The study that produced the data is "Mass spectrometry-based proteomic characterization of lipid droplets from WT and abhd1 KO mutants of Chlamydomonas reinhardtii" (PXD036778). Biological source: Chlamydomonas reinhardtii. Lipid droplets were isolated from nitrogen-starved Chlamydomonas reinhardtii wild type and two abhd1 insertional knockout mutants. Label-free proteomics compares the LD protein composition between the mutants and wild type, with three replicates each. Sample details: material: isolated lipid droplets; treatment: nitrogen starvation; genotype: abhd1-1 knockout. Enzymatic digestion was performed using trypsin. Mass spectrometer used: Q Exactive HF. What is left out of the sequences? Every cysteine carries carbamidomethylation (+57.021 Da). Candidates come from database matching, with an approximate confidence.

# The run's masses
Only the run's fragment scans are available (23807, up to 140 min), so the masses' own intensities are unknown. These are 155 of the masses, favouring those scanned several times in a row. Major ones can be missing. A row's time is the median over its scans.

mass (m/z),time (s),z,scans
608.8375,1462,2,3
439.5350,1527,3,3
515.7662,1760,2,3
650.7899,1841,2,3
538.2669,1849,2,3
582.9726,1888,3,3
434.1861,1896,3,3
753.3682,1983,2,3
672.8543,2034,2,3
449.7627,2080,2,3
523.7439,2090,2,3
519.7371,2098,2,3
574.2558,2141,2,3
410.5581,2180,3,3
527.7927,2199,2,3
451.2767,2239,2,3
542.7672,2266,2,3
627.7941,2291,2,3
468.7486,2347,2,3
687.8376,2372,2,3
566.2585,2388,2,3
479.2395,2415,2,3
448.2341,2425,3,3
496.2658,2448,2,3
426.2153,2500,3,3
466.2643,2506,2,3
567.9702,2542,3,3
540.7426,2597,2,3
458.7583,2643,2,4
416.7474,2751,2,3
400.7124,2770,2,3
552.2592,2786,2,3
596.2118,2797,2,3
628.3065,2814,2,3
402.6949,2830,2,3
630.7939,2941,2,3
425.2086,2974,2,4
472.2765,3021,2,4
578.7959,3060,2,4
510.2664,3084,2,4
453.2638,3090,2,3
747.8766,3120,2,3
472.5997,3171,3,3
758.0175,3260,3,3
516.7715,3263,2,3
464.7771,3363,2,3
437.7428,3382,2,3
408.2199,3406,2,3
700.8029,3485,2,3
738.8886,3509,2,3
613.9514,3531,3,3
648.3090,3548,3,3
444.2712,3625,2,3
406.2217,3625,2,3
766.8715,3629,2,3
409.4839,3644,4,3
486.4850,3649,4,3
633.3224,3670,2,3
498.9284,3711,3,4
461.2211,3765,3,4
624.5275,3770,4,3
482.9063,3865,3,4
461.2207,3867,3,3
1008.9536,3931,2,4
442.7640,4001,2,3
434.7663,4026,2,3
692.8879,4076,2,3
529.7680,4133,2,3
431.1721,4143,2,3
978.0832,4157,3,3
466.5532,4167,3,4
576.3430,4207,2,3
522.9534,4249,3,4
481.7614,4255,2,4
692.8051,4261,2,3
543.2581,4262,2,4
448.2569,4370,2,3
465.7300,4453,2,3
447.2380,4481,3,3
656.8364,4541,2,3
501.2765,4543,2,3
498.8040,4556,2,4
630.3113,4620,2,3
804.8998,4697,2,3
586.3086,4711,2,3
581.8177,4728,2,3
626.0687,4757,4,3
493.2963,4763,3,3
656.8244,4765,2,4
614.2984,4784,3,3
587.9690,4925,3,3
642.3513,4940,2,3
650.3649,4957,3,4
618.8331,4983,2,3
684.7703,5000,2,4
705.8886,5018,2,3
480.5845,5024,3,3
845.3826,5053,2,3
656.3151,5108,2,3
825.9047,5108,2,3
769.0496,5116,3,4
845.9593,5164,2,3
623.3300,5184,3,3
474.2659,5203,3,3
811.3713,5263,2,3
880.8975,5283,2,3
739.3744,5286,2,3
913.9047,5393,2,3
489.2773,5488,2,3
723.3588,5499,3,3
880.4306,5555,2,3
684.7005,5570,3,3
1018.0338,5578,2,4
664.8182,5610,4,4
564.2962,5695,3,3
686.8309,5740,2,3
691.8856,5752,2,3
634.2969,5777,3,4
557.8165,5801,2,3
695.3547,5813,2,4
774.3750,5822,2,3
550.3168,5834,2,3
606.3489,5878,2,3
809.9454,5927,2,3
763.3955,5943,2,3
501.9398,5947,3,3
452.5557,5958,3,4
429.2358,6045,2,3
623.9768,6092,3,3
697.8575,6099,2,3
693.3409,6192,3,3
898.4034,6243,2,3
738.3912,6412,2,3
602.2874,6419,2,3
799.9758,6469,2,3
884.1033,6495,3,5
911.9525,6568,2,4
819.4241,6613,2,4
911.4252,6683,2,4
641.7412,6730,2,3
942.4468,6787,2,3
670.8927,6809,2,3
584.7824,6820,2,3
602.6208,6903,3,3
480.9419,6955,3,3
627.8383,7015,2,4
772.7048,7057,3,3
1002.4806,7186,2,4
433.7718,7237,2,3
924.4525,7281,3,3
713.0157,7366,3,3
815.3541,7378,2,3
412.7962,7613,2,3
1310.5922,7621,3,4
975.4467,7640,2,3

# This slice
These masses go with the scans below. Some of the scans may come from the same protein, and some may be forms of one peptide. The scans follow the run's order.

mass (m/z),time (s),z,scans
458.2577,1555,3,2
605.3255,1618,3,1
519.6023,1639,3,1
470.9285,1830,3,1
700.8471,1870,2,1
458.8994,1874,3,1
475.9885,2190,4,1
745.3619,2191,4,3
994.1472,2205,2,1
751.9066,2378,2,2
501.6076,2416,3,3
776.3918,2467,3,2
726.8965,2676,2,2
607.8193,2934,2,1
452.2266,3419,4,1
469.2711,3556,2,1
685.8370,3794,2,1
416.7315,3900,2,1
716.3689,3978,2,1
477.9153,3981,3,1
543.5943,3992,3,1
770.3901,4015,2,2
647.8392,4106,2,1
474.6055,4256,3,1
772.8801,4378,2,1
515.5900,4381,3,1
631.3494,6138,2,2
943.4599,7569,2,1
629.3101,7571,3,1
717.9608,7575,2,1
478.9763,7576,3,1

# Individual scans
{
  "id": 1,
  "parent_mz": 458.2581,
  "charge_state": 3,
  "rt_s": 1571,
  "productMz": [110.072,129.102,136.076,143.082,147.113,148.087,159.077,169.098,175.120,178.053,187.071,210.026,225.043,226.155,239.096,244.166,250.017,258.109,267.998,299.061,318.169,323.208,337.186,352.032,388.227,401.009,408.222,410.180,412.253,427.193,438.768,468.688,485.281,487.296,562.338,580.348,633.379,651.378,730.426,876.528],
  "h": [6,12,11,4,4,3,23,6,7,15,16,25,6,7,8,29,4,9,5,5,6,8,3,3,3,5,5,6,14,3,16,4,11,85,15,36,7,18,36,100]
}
Putative peptide: DAAAAPPKAPAPAPK
Confidence: confident
Lower-ranked matches: none
Explained peaks: 129.102 = y1-18 | 143.082 = int. AA | 147.113 = y1 | 159.077 = a2 | 169.098 = int. AP | 187.071 = b2 | 226.155 = y2-18 | 244.166 = y2 | 258.109 = b3 | 323.208 = int. PPK | 337.186 = int. AAPP | 412.253 = y4 | 438.768 = y9(2+) | 487.296 = y10(2+) | 562.338 = int. PPKAPA | 580.348 = y6 | 651.378 = y7 | 876.528 = y9

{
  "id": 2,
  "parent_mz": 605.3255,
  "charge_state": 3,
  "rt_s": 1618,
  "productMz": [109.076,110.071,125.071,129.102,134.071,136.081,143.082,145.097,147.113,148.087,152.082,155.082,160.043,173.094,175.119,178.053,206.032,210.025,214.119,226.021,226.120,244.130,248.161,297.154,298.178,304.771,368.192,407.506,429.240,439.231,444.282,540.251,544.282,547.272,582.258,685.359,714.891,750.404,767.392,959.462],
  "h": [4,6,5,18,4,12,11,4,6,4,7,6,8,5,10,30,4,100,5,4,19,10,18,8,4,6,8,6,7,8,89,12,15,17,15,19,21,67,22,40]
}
Putative peptide: AATAAAAAKKEAEADPVTK
Confidence: confident
Lower-ranked matches: none
Explained peaks: 125.071 = b2-18 | 129.102 = y1-18 | 143.082 = b2 | 145.097 = int. AT-28 | 147.113 = y1 | 155.082 = int. AT-18 | 173.094 = int. AT | 214.119 = int. AAA | 226.120 = b3-18 | 244.130 = b3 | 248.161 = y2 | 297.154 = b4-18 | 298.178 = int. PVT | 368.192 = b5-18 | 439.231 = b6-18 | 444.282 = y4 | 544.282 = y10(2+) | 714.891 = y14(2+) | 750.404 = y15(2+) | 959.462 = y9

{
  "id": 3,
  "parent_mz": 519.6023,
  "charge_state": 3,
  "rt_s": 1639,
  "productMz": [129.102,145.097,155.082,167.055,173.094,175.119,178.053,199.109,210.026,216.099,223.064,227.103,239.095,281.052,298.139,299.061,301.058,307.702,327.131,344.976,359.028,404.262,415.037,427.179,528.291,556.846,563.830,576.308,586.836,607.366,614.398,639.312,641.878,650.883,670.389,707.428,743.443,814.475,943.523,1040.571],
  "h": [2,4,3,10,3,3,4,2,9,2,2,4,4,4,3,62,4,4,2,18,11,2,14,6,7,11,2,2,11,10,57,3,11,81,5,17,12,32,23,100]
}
Putative peptide: ATAGSEPEAEPLTKR
Confidence: confident
Lower-ranked matches: none
Explained peaks: 145.097 = a2 | 155.082 = b2-18 | 173.094 = b2 | 175.119 = y1 | 199.109 = int. EP-28 | 216.099 = int. AGS | 227.103 = int. EP | 298.139 = int. PEA | 307.702 = y5(2+) | 404.262 = y3 | 427.179 = int. EPEA | 576.308 = y10-18(2+) | 614.398 = y5 | 743.443 = y6 | 814.475 = y7 | 943.523 = y8 | 1040.571 = y9

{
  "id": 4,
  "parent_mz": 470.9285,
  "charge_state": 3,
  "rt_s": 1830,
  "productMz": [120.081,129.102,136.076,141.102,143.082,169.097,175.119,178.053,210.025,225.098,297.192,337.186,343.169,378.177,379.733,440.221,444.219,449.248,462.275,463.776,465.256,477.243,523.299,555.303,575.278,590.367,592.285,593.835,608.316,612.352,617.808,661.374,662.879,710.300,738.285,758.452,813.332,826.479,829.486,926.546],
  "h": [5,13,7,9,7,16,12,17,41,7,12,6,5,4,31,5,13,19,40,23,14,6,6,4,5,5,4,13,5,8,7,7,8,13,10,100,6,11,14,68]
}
Putative peptide: AASSPAPAPAKPAFK
Confidence: probable
Lower-ranked matches: none
Explained peaks: 120.081 = F immonium | 129.102 = y1-18 | 141.102 = int. PA-28 | 143.082 = b2 | 169.097 = int. PA | 297.192 = int. PAK | 337.186 = int. PAPA | 379.733 = y7(2+) | 462.275 = y4 | 463.776 = y9(2+) | 465.256 = parent-17(3+) | 590.367 = y5 | 612.352 = int. PAKPAF | 661.374 = y14-18(2+) | 758.452 = y7 | 829.486 = y8 | 926.546 = y9

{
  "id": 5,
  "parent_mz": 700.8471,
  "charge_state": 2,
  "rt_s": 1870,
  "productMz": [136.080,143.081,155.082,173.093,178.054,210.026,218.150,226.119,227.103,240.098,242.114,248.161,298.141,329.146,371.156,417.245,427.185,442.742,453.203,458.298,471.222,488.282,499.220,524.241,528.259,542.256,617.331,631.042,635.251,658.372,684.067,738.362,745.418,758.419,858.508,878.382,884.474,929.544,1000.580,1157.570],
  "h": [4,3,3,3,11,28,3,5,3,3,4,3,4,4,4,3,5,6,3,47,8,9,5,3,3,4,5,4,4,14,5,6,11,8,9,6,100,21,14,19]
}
Relative to scan 3, the neutral mass is about 156.11 Da lighter. The peaks in common include scan 3's b2. Moved by the same mass: scan 3's y3 to 248.161 (y2 here), y5 to 458.298 (y4 here), y7 to 658.372 (y6 here), y9 to 884.474 (y8 here).
Putative peptide: ATAGSEPEAEPLTK
Confidence: probable
Lower-ranked matches: none
Explained peaks: 155.082 = b2-18 | 173.093 = b2 | 226.119 = b3-18 | 227.103 = int. EP | 248.161 = y2 | 298.141 = int. PEA | 371.156 = int. GSEP | 427.185 = int. EPEA | 442.742 = y8(2+) | 458.298 = y4 | 499.220 = b6-18 | 658.372 = y6 | 884.474 = y8 | 1157.570 = y11

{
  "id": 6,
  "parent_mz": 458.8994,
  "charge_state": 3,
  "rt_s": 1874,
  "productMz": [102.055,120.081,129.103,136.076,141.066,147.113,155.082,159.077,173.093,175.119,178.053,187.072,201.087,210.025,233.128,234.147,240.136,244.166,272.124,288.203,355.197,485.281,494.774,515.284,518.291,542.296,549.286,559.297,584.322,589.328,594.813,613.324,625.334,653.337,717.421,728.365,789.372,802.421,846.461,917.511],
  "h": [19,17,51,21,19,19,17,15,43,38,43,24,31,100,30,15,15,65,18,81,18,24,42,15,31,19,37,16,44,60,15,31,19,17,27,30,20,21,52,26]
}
Putative peptide: ADAEAAEKAAAAASK
Confidence: confident
Lower-ranked matches: none
Explained peaks: 102.055 = E immonium | 129.103 = y1-18 | 147.113 = y1 | 159.077 = a2 | 187.072 = b2 | 234.147 = y2 | 272.124 = int. AEA | 494.774 = y11(2+) | 518.291 = y6 | 559.297 = y12(2+) | 589.328 = y7 | 594.813 = y13(2+) | 717.421 = y8 | 846.461 = y9 | 917.511 = y10

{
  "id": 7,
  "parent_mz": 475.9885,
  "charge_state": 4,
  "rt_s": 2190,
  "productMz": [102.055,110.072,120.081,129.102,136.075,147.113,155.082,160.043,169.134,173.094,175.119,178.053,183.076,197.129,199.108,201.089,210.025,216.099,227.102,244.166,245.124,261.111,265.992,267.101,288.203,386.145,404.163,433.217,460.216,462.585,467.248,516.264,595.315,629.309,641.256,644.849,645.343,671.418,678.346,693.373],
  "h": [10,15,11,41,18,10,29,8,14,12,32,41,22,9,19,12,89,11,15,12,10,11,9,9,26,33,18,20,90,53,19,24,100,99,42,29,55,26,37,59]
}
Putative peptide: EAEADPVTKESVKIHTM[Oxidation]
Confidence: probable
Lower-ranked matches: none
Explained peaks: 102.055 = a1 | 110.072 = H immonium | 173.094 = a2 | 183.076 = b2-18 | 201.089 = b2 | 267.101 = y2 | 386.145 = y3-18 | 404.163 = y3 | 462.585 = y12(3+) | 595.315 = y10(2+) | 644.849 = y11(2+) | 645.343 = y5 | 693.373 = y12(2+)

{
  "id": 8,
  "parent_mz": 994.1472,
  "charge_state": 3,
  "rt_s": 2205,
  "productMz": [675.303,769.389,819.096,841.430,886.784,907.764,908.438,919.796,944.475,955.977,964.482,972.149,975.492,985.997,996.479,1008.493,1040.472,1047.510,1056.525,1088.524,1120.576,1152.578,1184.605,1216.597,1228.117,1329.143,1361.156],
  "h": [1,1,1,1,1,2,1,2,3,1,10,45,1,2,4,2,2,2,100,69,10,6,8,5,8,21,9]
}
Putative peptide: SAVSDSGAKPSPPRPAYSAGSPTM[Oxidation]TSSAAAR at M+2
Confidence: possible
Lower-ranked matches: none
Explained peaks: 675.303 = b8 | 972.149 = parent-64(3+) | 985.997 = b21(2+) | 996.479 = y20(2+) | 1008.493 = y10 | 1056.525 = y22-64(2+) | 1088.524 = y22(2+) | 1120.576 = y23-64(2+) | 1152.578 = y23(2+) | 1184.605 = y25-64(2+) | 1216.597 = y25(2+) | 1361.156 = y28(2+)

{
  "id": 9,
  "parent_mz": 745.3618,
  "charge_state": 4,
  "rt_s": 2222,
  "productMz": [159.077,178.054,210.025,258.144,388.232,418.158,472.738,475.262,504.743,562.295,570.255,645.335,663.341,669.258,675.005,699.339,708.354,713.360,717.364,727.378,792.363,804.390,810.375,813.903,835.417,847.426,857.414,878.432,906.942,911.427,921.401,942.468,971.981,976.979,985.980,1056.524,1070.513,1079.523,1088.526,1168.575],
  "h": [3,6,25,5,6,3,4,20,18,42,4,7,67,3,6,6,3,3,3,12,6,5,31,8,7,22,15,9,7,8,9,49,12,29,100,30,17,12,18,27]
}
Putative peptide: SAVSDSGAKPSPPRPAYSAGSPTM[Oxidation]TSSAAAR
Confidence: probable
Lower-ranked matches: none
Explained peaks: 159.077 = b2 | 258.144 = b3 | 388.232 = y4 | 475.262 = y5 | 504.743 = y10(2+) | 562.295 = y6 | 645.335 = y7-18 | 663.341 = y7 | 792.363 = y8-18 | 810.375 = y8 | 847.426 = y9-64 | 878.432 = b18(2+) | 911.427 = y9 | 942.468 = b20(2+) | 976.979 = b21-18(2+) | 985.980 = b21(2+) | 1056.524 = y22-64(2+) | 1079.523 = y22-18(2+) | 1088.526 = y22(2+)

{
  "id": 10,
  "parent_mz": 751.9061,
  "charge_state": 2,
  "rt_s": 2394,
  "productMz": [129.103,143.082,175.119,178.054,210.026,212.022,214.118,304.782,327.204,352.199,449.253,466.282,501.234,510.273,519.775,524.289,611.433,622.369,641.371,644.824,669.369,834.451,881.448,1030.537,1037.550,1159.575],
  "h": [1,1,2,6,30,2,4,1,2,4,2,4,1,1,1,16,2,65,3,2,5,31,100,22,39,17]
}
Putative peptide: AAALEGRPDVGPPPR
Confidence: confident
Lower-ranked matches: none
Explained peaks: 143.082 = b2 | 175.119 = y1 | 214.118 = b3 | 327.204 = b4 | 352.199 = y3-17 | 449.253 = y4-17 | 466.282 = y4 | 510.273 = b11-18(2+) | 524.289 = y10(2+) | 622.369 = y6 | 641.371 = a7 | 669.369 = b7 | 834.451 = y8 | 881.448 = b9 | 1030.537 = y10-17

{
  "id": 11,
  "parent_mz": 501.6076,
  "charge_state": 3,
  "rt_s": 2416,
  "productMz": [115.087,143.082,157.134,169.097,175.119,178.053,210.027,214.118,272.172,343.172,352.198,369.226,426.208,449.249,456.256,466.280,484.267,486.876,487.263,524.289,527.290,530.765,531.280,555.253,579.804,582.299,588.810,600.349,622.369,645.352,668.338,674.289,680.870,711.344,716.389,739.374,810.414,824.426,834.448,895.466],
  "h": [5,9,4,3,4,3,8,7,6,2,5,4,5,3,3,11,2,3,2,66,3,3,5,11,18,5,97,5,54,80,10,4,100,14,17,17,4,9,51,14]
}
Same neutral mass as scan 10, at another charge and at about the same time. The peaks in common include that scan's b2, b3, y1, y4, y6, y8 and y10(2+).
Putative peptide: AAALEGRPDVGPPPR
Confidence: confident
Lower-ranked matches: none
Explained peaks: 115.087 = a2 | 143.082 = b2 | 175.119 = y1 | 214.118 = b3 | 272.172 = y2 | 343.172 = int. EGR | 352.198 = y3-17 | 369.226 = y3 | 426.208 = int. GRPD | 449.249 = y4-17 | 456.256 = int. LEGR | 466.280 = y4 | 487.263 = y9-17(2+) | 524.289 = y10(2+) | 579.804 = y11-18(2+) | 588.810 = y11(2+) | 622.369 = y6 | 645.352 = y12(2+) | 680.870 = y13(2+) | 716.389 = y14(2+) | 834.448 = y8

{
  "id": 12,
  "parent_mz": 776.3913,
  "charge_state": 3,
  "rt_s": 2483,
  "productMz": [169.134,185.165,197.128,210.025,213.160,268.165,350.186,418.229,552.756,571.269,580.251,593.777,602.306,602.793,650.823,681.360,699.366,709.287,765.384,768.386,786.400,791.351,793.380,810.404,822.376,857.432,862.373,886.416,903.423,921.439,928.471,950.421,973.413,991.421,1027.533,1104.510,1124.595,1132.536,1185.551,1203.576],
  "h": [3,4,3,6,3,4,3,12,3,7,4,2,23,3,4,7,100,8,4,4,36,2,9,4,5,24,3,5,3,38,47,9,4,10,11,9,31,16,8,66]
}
Putative peptide: VLEEQGHQPNAPVAASPPSPSSK
Confidence: confident
Lower-ranked matches: none
Explained peaks: 169.134 = int. PV-28 | 185.165 = a2 | 197.128 = int. PV | 213.160 = b2 | 268.165 = int. APV | 350.186 = y7(2+) | 418.229 = y4 | 593.777 = b11-17(2+) | 602.306 = y6 | 650.823 = b12(2+) | 681.360 = y7-18 | 699.366 = y7 | 765.384 = a7 | 768.386 = y8-18 | 786.400 = y8 | 793.380 = b7 | 857.432 = y9 | 903.423 = b8-18 | 921.439 = b8 | 928.471 = y10 | 1027.533 = y11 | 1124.595 = y12 | 1132.536 = b10 | 1185.551 = b11-18 | 1203.576 = b11

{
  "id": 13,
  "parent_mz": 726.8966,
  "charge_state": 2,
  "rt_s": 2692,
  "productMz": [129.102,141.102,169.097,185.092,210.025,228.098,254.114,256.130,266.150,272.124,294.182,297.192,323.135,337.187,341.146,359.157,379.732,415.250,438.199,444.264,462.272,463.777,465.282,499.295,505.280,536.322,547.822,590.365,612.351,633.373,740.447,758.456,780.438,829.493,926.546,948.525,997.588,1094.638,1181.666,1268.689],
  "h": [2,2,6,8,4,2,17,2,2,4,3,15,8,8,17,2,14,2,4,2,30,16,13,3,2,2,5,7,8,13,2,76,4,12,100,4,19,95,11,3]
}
Relative to scan 4, the neutral mass is about 42.01 Da heavier. The peaks in common include scan 4's y4, y5, y7, y7(2+), y8, y9 and y9(2+). Moved by the same mass: that scan's b2 to 185.092.
Putative peptide: [Acetyl]-AASSPAPAPAKPAFK
Confidence: probable
Lower-ranked matches: none
Explained peaks: 129.102 = y1-18 | 141.102 = int. PA-28 | 169.097 = int. PA | 185.092 = b2 | 254.114 = b3-18 | 256.130 = int. SPA | 266.150 = int. PAP | 272.124 = b3 | 294.182 = y2 | 297.192 = int. PAK | 337.187 = int. PAPA | 341.146 = b4-18 | 359.157 = b4 | 379.732 = y7(2+) | 415.250 = y8(2+) | 438.199 = b5-18 | 444.264 = y4-18 | 462.272 = y4 | 463.777 = y9(2+) | 465.282 = int. PAPAK | 499.295 = y10(2+) | 505.280 = int. PAPAPA | 547.822 = y11(2+) | 590.365 = y5 | 612.351 = int. PAKPAF | 758.456 = y7 | 829.493 = y8 | 926.546 = y9 | 997.588 = y10 | 1094.638 = y11 | 1181.666 = y12

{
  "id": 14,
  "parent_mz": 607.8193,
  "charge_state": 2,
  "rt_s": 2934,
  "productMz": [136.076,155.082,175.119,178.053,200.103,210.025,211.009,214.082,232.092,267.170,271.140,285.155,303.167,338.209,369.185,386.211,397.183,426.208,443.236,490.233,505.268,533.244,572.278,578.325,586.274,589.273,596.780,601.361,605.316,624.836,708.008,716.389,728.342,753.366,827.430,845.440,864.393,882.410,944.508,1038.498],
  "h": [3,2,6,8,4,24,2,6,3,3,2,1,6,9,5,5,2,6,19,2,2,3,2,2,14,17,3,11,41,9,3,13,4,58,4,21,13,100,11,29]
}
Putative peptide: AGAAVEN[Deamidated]AEIIR
Confidence: confident
Lower-ranked matches: none
Explained peaks: 175.119 = y1 | 200.103 = b3 | 271.140 = b4 | 601.361 = y5 | 716.389 = y6 | 827.430 = y7-18 | 845.440 = y7 | 944.508 = y8

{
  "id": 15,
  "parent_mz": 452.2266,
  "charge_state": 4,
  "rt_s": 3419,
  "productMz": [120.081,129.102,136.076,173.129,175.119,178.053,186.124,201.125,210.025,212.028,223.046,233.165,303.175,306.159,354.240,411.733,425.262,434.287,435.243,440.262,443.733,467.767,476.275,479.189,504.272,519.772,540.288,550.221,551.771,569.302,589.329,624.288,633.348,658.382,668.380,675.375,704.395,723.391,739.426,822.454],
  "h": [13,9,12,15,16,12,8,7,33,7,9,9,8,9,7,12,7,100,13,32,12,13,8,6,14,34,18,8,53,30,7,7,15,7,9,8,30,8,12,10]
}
Putative peptide: FLQDTVSEM[Oxidation]AKDLHR
Confidence: confident
Lower-ranked matches: none
Explained peaks: 120.081 = F immonium | 175.119 = y1 | 233.165 = a2 | 411.733 = y7-64(2+) | 425.262 = y3 | 443.733 = y7(2+) | 519.772 = y9-64(2+) | 540.288 = y4 | 551.771 = y9(2+) | 668.380 = y5 | 739.426 = y6 | 822.454 = y7-64

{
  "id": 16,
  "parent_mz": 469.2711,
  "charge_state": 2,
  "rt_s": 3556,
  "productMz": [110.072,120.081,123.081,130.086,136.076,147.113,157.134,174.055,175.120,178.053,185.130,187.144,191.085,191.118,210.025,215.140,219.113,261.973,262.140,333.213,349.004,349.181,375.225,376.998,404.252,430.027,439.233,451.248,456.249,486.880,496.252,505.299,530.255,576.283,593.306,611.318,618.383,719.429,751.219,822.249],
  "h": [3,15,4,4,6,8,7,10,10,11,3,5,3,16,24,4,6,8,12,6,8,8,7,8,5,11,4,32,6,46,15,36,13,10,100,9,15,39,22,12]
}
Putative peptide: AFTITASVK
Confidence: confident
Lower-ranked matches: none
Explained peaks: 120.081 = F immonium | 130.086 = y1-17 | 147.113 = y1 | 191.118 = a2 | 219.113 = b2 | 333.213 = y3 | 404.252 = y4 | 505.299 = y5 | 618.383 = y6 | 719.429 = y7

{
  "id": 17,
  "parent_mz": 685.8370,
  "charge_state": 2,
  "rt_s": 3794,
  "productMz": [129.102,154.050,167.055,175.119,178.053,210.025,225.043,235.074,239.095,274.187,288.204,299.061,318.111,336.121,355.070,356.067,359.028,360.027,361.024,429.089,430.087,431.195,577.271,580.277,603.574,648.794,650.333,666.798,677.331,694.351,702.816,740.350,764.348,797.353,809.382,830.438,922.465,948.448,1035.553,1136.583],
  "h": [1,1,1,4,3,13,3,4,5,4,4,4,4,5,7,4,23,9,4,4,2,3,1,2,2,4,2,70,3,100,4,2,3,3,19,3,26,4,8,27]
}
Putative peptide: SM[Oxidation]TLLDPTYASR
Confidence: confident
Lower-ranked matches: none
Explained peaks: 175.119 = y1 | 235.074 = b2 | 318.111 = b3-18 | 336.121 = b3 | 431.195 = b4-18 | 580.277 = y5-17 | 677.331 = b6 | 694.351 = y6 | 809.382 = y7 | 922.465 = y8 | 1035.553 = y9 | 1136.583 = y10

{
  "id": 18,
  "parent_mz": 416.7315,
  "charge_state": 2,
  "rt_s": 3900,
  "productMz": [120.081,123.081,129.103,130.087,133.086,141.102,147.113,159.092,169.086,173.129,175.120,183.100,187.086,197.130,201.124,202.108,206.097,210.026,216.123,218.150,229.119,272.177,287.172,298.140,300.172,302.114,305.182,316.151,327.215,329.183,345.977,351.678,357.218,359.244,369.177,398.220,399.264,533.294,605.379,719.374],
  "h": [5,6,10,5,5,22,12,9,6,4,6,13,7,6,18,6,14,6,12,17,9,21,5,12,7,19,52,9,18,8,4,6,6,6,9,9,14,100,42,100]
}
Putative peptide: LWDISAK
Confidence: probable
Lower-ranked matches: none
Explained peaks: 129.103 = y1-18 | 130.087 = y1-17 | 147.113 = y1 | 159.092 = W immonium | 201.124 = y2-17 | 218.150 = y2 | 229.119 = int. DI | 272.177 = a2 | 287.172 = y3-18 | 298.140 = int. DIS-18 | 300.172 = b2 | 302.114 = int. WD | 305.182 = y3 | 316.151 = int. DIS | 351.678 = y6-17(2+) | 533.294 = y5 | 719.374 = y6

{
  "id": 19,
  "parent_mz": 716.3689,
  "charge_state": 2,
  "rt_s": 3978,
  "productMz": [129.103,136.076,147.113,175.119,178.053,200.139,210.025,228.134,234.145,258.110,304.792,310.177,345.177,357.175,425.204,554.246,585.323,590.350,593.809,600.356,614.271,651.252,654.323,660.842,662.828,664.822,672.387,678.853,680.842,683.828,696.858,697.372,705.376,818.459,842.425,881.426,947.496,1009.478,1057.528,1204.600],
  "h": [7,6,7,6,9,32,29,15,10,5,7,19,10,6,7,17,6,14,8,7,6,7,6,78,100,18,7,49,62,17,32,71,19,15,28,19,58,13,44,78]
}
Putative peptide: NIEQELDKVESK
Confidence: confident
Lower-ranked matches: none
Explained peaks: 129.103 = y1-18 | 147.113 = y1 | 200.139 = a2 | 228.134 = b2 | 234.145 = y2 | 345.177 = y3-18 | 357.175 = b3 | 590.350 = y5 | 614.271 = b5 | 705.376 = y6 | 818.459 = y7 | 947.496 = y8 | 1204.600 = y10

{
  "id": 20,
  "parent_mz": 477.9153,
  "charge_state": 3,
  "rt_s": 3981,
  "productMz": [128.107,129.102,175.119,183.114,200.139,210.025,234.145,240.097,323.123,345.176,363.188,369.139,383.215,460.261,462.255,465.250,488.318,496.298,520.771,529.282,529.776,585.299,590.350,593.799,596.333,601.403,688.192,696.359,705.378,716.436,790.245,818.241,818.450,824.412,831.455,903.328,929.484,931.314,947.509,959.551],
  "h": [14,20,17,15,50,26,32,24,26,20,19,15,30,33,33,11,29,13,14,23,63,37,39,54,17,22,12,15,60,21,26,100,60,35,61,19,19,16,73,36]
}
Same neutral mass as scan 19, in a different charge state and at about the same time. Recurring here: scan 19's y2, y5, y6 and y8.
Putative peptide: NIEQELDKVESK
Confidence: confident
Lower-ranked matches: none
Explained peaks: 129.102 = y1-18 | 200.139 = a2 | 234.145 = y2 | 345.176 = y3-18 | 363.188 = y3 | 462.255 = y4 | 465.250 = y8-18(2+) | 529.282 = y9-18(2+) | 529.776 = y9-17(2+) | 590.350 = y5 | 593.799 = y10-18(2+) | 705.378 = y6 | 947.509 = y8

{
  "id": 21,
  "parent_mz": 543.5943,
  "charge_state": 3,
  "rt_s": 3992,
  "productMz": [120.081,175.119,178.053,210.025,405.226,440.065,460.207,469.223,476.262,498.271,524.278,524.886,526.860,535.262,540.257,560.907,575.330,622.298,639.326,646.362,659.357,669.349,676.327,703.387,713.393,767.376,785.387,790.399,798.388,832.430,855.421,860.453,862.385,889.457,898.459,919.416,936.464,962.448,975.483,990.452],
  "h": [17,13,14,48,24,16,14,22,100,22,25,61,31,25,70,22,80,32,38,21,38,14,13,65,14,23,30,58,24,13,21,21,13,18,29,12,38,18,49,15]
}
Putative peptide: GM[Oxidation]RAPFGEGAVAFM[Oxidation]R
Confidence: confident
Lower-ranked matches: none
Explained peaks: 120.081 = F immonium | 175.119 = y1 | 405.226 = y3-64 | 460.207 = b9(2+) | 469.223 = y3 | 476.262 = y4-64 | 540.257 = y4 | 575.330 = y5-64 | 622.298 = y5-17 | 639.326 = y5 | 646.362 = y6-64 | 669.349 = b7-64 | 676.327 = b6 | 703.387 = y7-64 | 767.376 = y7 | 798.388 = b8-64 | 832.430 = y8-64 | 862.385 = b8 | 889.457 = y9-64 | 919.416 = b9 | 962.448 = a10 | 990.452 = b10

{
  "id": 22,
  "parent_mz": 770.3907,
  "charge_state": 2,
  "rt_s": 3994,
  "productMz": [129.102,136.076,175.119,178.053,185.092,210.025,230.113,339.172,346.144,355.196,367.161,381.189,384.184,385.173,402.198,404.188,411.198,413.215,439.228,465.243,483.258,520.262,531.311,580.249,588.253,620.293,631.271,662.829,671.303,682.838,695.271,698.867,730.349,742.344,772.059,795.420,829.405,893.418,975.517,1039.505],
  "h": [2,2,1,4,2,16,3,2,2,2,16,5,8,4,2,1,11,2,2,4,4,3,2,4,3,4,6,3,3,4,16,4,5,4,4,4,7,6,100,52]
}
Putative peptide: QTATVPM[Oxidation]TYADVVK
Confidence: probable
Lower-ranked matches: none
Explained peaks: 129.102 = y1-18 | 136.076 = Y immonium | 230.113 = b2 | 346.144 = int. PM[Oxidation]T | 384.184 = b4-18 | 385.173 = b4-17 | 402.198 = b4 | 483.258 = b5-18 | 520.262 = y9(2+) | 531.311 = y5 | 695.271 = int. PM[Oxidation]TYAD | 795.420 = y7 | 975.517 = y9-64 | 1039.505 = y9

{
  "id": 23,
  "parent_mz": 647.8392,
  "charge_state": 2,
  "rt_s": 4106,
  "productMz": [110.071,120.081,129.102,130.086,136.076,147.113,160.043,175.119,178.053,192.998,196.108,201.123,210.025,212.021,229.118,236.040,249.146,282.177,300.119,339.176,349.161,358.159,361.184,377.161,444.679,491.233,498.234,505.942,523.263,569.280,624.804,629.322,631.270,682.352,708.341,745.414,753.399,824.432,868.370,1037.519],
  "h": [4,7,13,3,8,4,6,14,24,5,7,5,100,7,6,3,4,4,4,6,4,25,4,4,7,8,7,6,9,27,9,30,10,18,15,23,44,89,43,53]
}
Putative peptide: IDELAALAHEGR
Confidence: confident
Lower-ranked matches: none
Explained peaks: 110.071 = H immonium | 175.119 = y1 | 201.123 = a2 | 229.118 = b2 | 358.159 = b3 | 361.184 = y3 | 498.234 = y4 | 523.263 = b10-18(2+) | 569.280 = y5 | 682.352 = y6 | 753.399 = y7 | 824.432 = y8

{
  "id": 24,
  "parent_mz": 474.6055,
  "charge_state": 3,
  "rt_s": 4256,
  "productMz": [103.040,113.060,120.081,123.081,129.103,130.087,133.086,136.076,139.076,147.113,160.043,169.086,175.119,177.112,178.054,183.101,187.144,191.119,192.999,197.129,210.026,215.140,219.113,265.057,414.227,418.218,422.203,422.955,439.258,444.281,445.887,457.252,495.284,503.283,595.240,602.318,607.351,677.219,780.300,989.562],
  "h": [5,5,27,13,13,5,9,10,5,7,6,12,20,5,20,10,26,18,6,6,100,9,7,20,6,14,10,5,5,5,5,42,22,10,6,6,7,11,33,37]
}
Compared with scan 16, this peptide measures about 484.27 Da heavier. Shared peaks include scan 16's b2 and y1. Moved by the same mass: that scan's y5 to 989.562 (y10 here).
Putative peptide: AFTITASVKDVAAK
Confidence: probable
Lower-ranked matches: none
Explained peaks: 120.081 = F immonium | 129.103 = y1-18 | 130.087 = y1-17 | 147.113 = y1 | 191.119 = a2 | 219.113 = b2 | 495.284 = y10(2+) | 503.283 = y5 | 989.562 = y10

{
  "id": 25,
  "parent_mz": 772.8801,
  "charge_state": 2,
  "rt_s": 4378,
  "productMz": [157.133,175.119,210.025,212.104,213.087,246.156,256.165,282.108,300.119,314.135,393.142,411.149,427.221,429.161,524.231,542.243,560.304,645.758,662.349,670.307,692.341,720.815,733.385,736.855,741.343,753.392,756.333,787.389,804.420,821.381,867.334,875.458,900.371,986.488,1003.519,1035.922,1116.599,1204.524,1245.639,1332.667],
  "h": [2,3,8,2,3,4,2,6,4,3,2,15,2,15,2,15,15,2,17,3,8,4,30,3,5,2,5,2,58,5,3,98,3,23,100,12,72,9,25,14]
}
Putative peptide: DPSELQAAATSVEAR
Confidence: confident
Lower-ranked matches: none
Explained peaks: 175.119 = y1 | 213.087 = b2 | 246.156 = y2 | 282.108 = b3-18 | 300.119 = b3 | 314.135 = int. PSE | 411.149 = b4-18 | 427.221 = int. PSEL | 429.161 = b4 | 524.231 = b5-18 | 542.243 = b5 | 662.349 = y6 | 670.307 = b6 | 733.385 = y7 | 741.343 = b7 | 787.389 = y8-17 | 804.420 = y8 | 875.458 = y9 | 986.488 = y10-17 | 1003.519 = y10 | 1116.599 = y11 | 1245.639 = y12 | 1332.667 = y13

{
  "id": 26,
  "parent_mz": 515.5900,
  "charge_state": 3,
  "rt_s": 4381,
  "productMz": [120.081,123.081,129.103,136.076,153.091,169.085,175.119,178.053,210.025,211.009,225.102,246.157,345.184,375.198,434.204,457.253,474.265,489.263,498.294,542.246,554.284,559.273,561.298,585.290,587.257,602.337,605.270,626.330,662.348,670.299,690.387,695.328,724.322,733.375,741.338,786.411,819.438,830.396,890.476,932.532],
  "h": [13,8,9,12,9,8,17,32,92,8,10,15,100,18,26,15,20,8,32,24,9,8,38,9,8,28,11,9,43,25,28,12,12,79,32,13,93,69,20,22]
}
Same neutral mass as scan 25, at another charge and at about the same time. Recurring here: that scan's b5, b6, b7, y1, y2, y6 and y7.
Putative peptide: DPSELQAAATSVEAR
Confidence: confident
Lower-ranked matches: none
Explained peaks: 175.119 = y1 | 246.157 = y2 | 375.198 = y3 | 474.265 = y4 | 542.246 = b5 | 561.298 = y5 | 662.348 = y6 | 670.299 = b6 | 724.322 = b7-17 | 733.375 = y7 | 741.338 = b7 | 786.411 = y8-18

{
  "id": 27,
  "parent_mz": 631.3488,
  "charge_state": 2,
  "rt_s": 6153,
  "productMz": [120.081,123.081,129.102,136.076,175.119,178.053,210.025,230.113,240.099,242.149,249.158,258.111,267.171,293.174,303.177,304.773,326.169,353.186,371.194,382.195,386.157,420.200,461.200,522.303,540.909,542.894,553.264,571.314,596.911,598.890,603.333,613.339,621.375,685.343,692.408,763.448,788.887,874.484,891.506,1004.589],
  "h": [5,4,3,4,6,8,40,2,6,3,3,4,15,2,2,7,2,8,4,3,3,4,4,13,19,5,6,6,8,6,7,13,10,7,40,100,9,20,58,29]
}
Putative peptide: QELQAAVSFLR
Confidence: confident
Lower-ranked matches: none
Explained peaks: 120.081 = F immonium | 175.119 = y1 | 230.113 = a2 | 240.099 = b2-18 | 242.149 = int. LQ | 258.111 = b2 | 353.186 = b3-18 | 371.194 = b3 | 522.303 = y4 | 553.264 = b5-17 | 621.375 = y5 | 692.408 = y6 | 763.448 = y7 | 874.484 = y8-17 | 891.506 = y8 | 1004.589 = y9

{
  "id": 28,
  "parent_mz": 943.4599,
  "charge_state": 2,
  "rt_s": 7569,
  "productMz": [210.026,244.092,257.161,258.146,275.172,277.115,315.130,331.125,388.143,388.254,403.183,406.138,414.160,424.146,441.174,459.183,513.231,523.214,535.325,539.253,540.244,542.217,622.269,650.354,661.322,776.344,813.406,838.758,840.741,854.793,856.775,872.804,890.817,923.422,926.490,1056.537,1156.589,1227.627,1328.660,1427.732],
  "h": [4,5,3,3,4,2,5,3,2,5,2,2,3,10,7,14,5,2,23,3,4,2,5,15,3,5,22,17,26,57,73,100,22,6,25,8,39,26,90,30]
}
Putative peptide: GSDQAVTATELYDFIQK
Confidence: confident
Lower-ranked matches: none
Explained peaks: 244.092 = int. DQ | 257.161 = y2-18 | 258.146 = y2-17 | 275.172 = y2 | 315.130 = int. DQA | 331.125 = int. SDQ | 388.143 = b4 | 388.254 = y3 | 403.183 = int. TATE | 441.174 = b5-18 | 459.183 = b5 | 535.325 = y4 | 539.253 = int. LYDF | 540.244 = b6-18 | 650.354 = y5 | 813.406 = y6 | 926.490 = y7 | 1156.589 = y9 | 1227.627 = y10 | 1328.660 = y11 | 1427.732 = y12

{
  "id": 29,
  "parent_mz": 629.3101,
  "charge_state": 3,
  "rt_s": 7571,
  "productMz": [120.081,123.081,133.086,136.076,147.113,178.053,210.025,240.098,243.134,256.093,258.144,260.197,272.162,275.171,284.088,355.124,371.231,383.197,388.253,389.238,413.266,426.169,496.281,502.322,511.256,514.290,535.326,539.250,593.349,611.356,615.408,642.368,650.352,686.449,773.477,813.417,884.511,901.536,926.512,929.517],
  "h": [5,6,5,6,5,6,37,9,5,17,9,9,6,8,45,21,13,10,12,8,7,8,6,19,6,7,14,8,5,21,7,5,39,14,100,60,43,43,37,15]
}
The same neutral mass as scan 28, in a different charge state and at about the same time. Shared peaks include scan 28's y2, y3, y4, y5 and y6.
Putative peptide: GSDQAVTATELYDFIQK
Confidence: probable
Lower-ranked matches: none
Explained peaks: 120.081 = F immonium | 136.076 = Y immonium | 147.113 = y1 | 258.144 = y2-17 | 272.162 = int. AVT | 275.171 = y2 | 371.231 = y3-17 | 388.253 = y3 | 426.169 = int. YDF | 535.326 = y4 | 539.250 = int. LYDF | 650.352 = y5 | 813.417 = y6 | 926.512 = y7

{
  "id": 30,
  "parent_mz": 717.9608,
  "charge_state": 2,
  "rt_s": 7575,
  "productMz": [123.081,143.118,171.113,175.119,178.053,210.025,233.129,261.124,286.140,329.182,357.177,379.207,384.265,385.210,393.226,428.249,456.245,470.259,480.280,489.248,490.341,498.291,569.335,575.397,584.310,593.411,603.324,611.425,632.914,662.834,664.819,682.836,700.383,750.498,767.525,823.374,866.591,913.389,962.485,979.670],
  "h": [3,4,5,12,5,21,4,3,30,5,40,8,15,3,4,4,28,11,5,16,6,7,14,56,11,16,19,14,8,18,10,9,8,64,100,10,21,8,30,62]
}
Putative peptide: AVDAVLVPLLLRR
Confidence: confident
Lower-ranked matches: none
Explained peaks: 143.118 = a2 | 171.113 = b2 | 175.119 = y1 | 286.140 = b3 | 329.182 = a4 | 357.177 = b4 | 384.265 = y6(2+) | 385.210 = int. VDAV | 428.249 = a5 | 456.245 = b5 | 490.341 = y8(2+) | 569.335 = b6 | 575.397 = y10(2+) | 593.411 = int. PLLLR | 632.914 = y11(2+) | 750.498 = y6-17 | 767.525 = y6 | 866.591 = y7 | 979.670 = y8

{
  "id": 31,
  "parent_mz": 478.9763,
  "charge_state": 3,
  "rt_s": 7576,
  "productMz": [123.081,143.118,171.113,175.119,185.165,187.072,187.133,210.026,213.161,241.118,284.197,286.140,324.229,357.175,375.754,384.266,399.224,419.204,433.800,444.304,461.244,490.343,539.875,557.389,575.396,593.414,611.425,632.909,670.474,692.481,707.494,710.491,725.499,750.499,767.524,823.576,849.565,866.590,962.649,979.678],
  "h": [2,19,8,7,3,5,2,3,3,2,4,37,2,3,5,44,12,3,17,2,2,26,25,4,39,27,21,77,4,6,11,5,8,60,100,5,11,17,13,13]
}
Same neutral mass as scan 30, in a different charge state and at about the same time. Recurring here: scan 30's y1, y6, y6(2+), y7, y8, y8(2+), y10(2+) and y11(2+).
Putative peptide: AVDAVLVPLLLRR
Confidence: confident
Lower-ranked matches: none
Explained peaks: 143.118 = a2 | 171.113 = b2 | 175.119 = y1 | 185.165 = int. VL-28 | 187.072 = int. DA | 213.161 = int. VL | 284.197 = int. AVL | 286.140 = b3 | 324.229 = int. PLL | 357.175 = b4 | 375.754 = y6-17(2+) | 384.266 = y6(2+) | 399.224 = int. DAVL | 433.800 = y7(2+) | 444.304 = y3 | 490.343 = y8(2+) | 539.875 = y9(2+) | 557.389 = y4 | 575.396 = y10(2+) | 593.414 = int. PLLLR | 632.909 = y11(2+) | 670.474 = y5 | 750.499 = y6-17 | 767.524 = y6 | 849.565 = y7-17 | 866.590 = y7 | 962.649 = y8-17 | 979.678 = y8

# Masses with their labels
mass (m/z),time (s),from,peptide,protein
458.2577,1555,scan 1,DAAAAPPKAPAPAPK,Mitochondrial proton/calcium exchanger protein (A0A2K3CWS2)
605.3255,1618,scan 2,AATAAAAAKKEAEADPVTK,Mitochondrial proton/calcium exchanger protein (A0A2K3CWS2)
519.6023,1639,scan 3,ATAGSEPEAEPLTKR,Heme oxygenase (A0A2K3D7X1)
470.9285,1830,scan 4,AASSPAPAPAKPAFK,Uncharacterized protein (A8JDE3)
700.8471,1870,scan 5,ATAGSEPEAEPLTK,Heme oxygenase (A0A2K3D7X1)
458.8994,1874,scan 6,ADAEAAEKAAAAASK,Uncharacterized protein (A8JF47)
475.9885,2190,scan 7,EAEADPVTKESVKIHTM[Oxidation],Mitochondrial proton/calcium exchanger protein (A0A2K3CWS2)
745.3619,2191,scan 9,SAVSDSGAKPSPPRPAYSAGSPTM[Oxidation]TSSAAAR,Uncharacterized protein (A0A2K3DJB0)
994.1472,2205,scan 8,SAVSDSGAKPSPPRPAYSAGSPTM[Oxidation]TSSAAAR at M+2 (uncertain),"Uncharacterized protein (A0A2K3DJB0), if the peptide is right"
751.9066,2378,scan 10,AAALEGRPDVGPPPR,Uncharacterized protein (A0A2K3DJB0)
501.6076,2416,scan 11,AAALEGRPDVGPPPR,Uncharacterized protein (A0A2K3DJB0)
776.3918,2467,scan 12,VLEEQGHQPNAPVAASPPSPSSK,Mitochondrial proton/calcium exchanger protein (A0A2K3CWS2)
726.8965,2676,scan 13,[Acetyl]-AASSPAPAPAKPAFK,Uncharacterized protein (A8JDE3)
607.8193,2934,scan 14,AGAAVEN[Deamidated]AEIIR,Mitochondrial proton/calcium exchanger protein (A0A2K3CWS2)
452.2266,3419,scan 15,FLQDTVSEM[Oxidation]AKDLHR,Mitochondrial proton/calcium exchanger protein (A0A2K3CWS2)
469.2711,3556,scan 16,AFTITASVK,Mitochondrial proton/calcium exchanger protein (A0A2K3CWS2)
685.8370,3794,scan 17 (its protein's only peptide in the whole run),SM[Oxidation]TLLDPTYASR,dolichyl-diphosphooligosaccharide--protein glycotransferase (A0A2K3DDT9) (rests on one peptide)
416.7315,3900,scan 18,LWDISAK,PORA
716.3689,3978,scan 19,NIEQELDKVESK,Mitochondrial proton/calcium exchanger protein (A0A2K3CWS2)
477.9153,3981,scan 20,NIEQELDKVESK,Mitochondrial proton/calcium exchanger protein (A0A2K3CWS2)
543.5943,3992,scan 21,GM[Oxidation]RAPFGEGAVAFM[Oxidation]R,Mitochondrial proton/calcium exchanger protein (A0A2K3CWS2)
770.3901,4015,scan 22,QTATVPM[Oxidation]TYADVVK,Uncharacterized protein (A8JF47)
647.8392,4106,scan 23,IDELAALAHEGR,Mitochondrial proton/calcium exchanger protein (A0A2K3CWS2)
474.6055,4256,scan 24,AFTITASVKDVAAK,Mitochondrial proton/calcium exchanger protein (A0A2K3CWS2)
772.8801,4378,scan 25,DPSELQAAATSVEAR,Mitochondrial NADH:ubiquinone oxidoreductase 16 kDa subunit (Q6QAY0)
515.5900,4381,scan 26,DPSELQAAATSVEAR,Mitochondrial NADH:ubiquinone oxidoreductase 16 kDa subunit (Q6QAY0)
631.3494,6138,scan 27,QELQAAVSFLR,Mitochondrial proton/calcium exchanger protein (A0A2K3CWS2)
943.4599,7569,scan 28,GSDQAVTATELYDFIQK,Mitochondrial proton/calcium exchanger protein (A0A2K3CWS2)
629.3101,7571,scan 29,GSDQAVTATELYDFIQK,Mitochondrial proton/calcium exchanger protein (A0A2K3CWS2)
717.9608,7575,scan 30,AVDAVLVPLLLRR,Uncharacterized protein (A0A2K3DJB0)
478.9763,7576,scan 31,AVDAVLVPLLLRR,Uncharacterized protein (A0A2K3DJB0)

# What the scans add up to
- Scans 1, 2, 7, 12, 14, 15, 16, 19, 20, 21, 23, 24, 27, 28 and 29: 13 peptides of Mitochondrial proton/calcium exchanger protein (CHLRE_15g639150v5, A0A2K3CWS2). These scans cover residues 103-117, 304-318, 322-338, 341-352, 432-446, 471-484, 799-810, 829-839, 867-878 and 883-932 of its 932 residues.
- Scans 3 and 5: 2 peptides of Heme oxygenase (CHLRE_11g467753v5, A0A2K3D7X1). These scans cover residues 6-20 of its 279 residues.
- Scans 6 and 22: 2 peptides of Uncharacterized protein (CHLRE_11g467535v5, A8JF47). These scans cover residues 332-345 and 399-413 of its 416 residues.
- Scans 9, 10, 11, 30 and 31: 3 peptides of Uncharacterized protein (CHLRE_07g324750v5, A0A2K3DJB0). These scans cover residues 52-66, 166-196 and 368-380 of its 382 residues. Scan 8 may belong here too.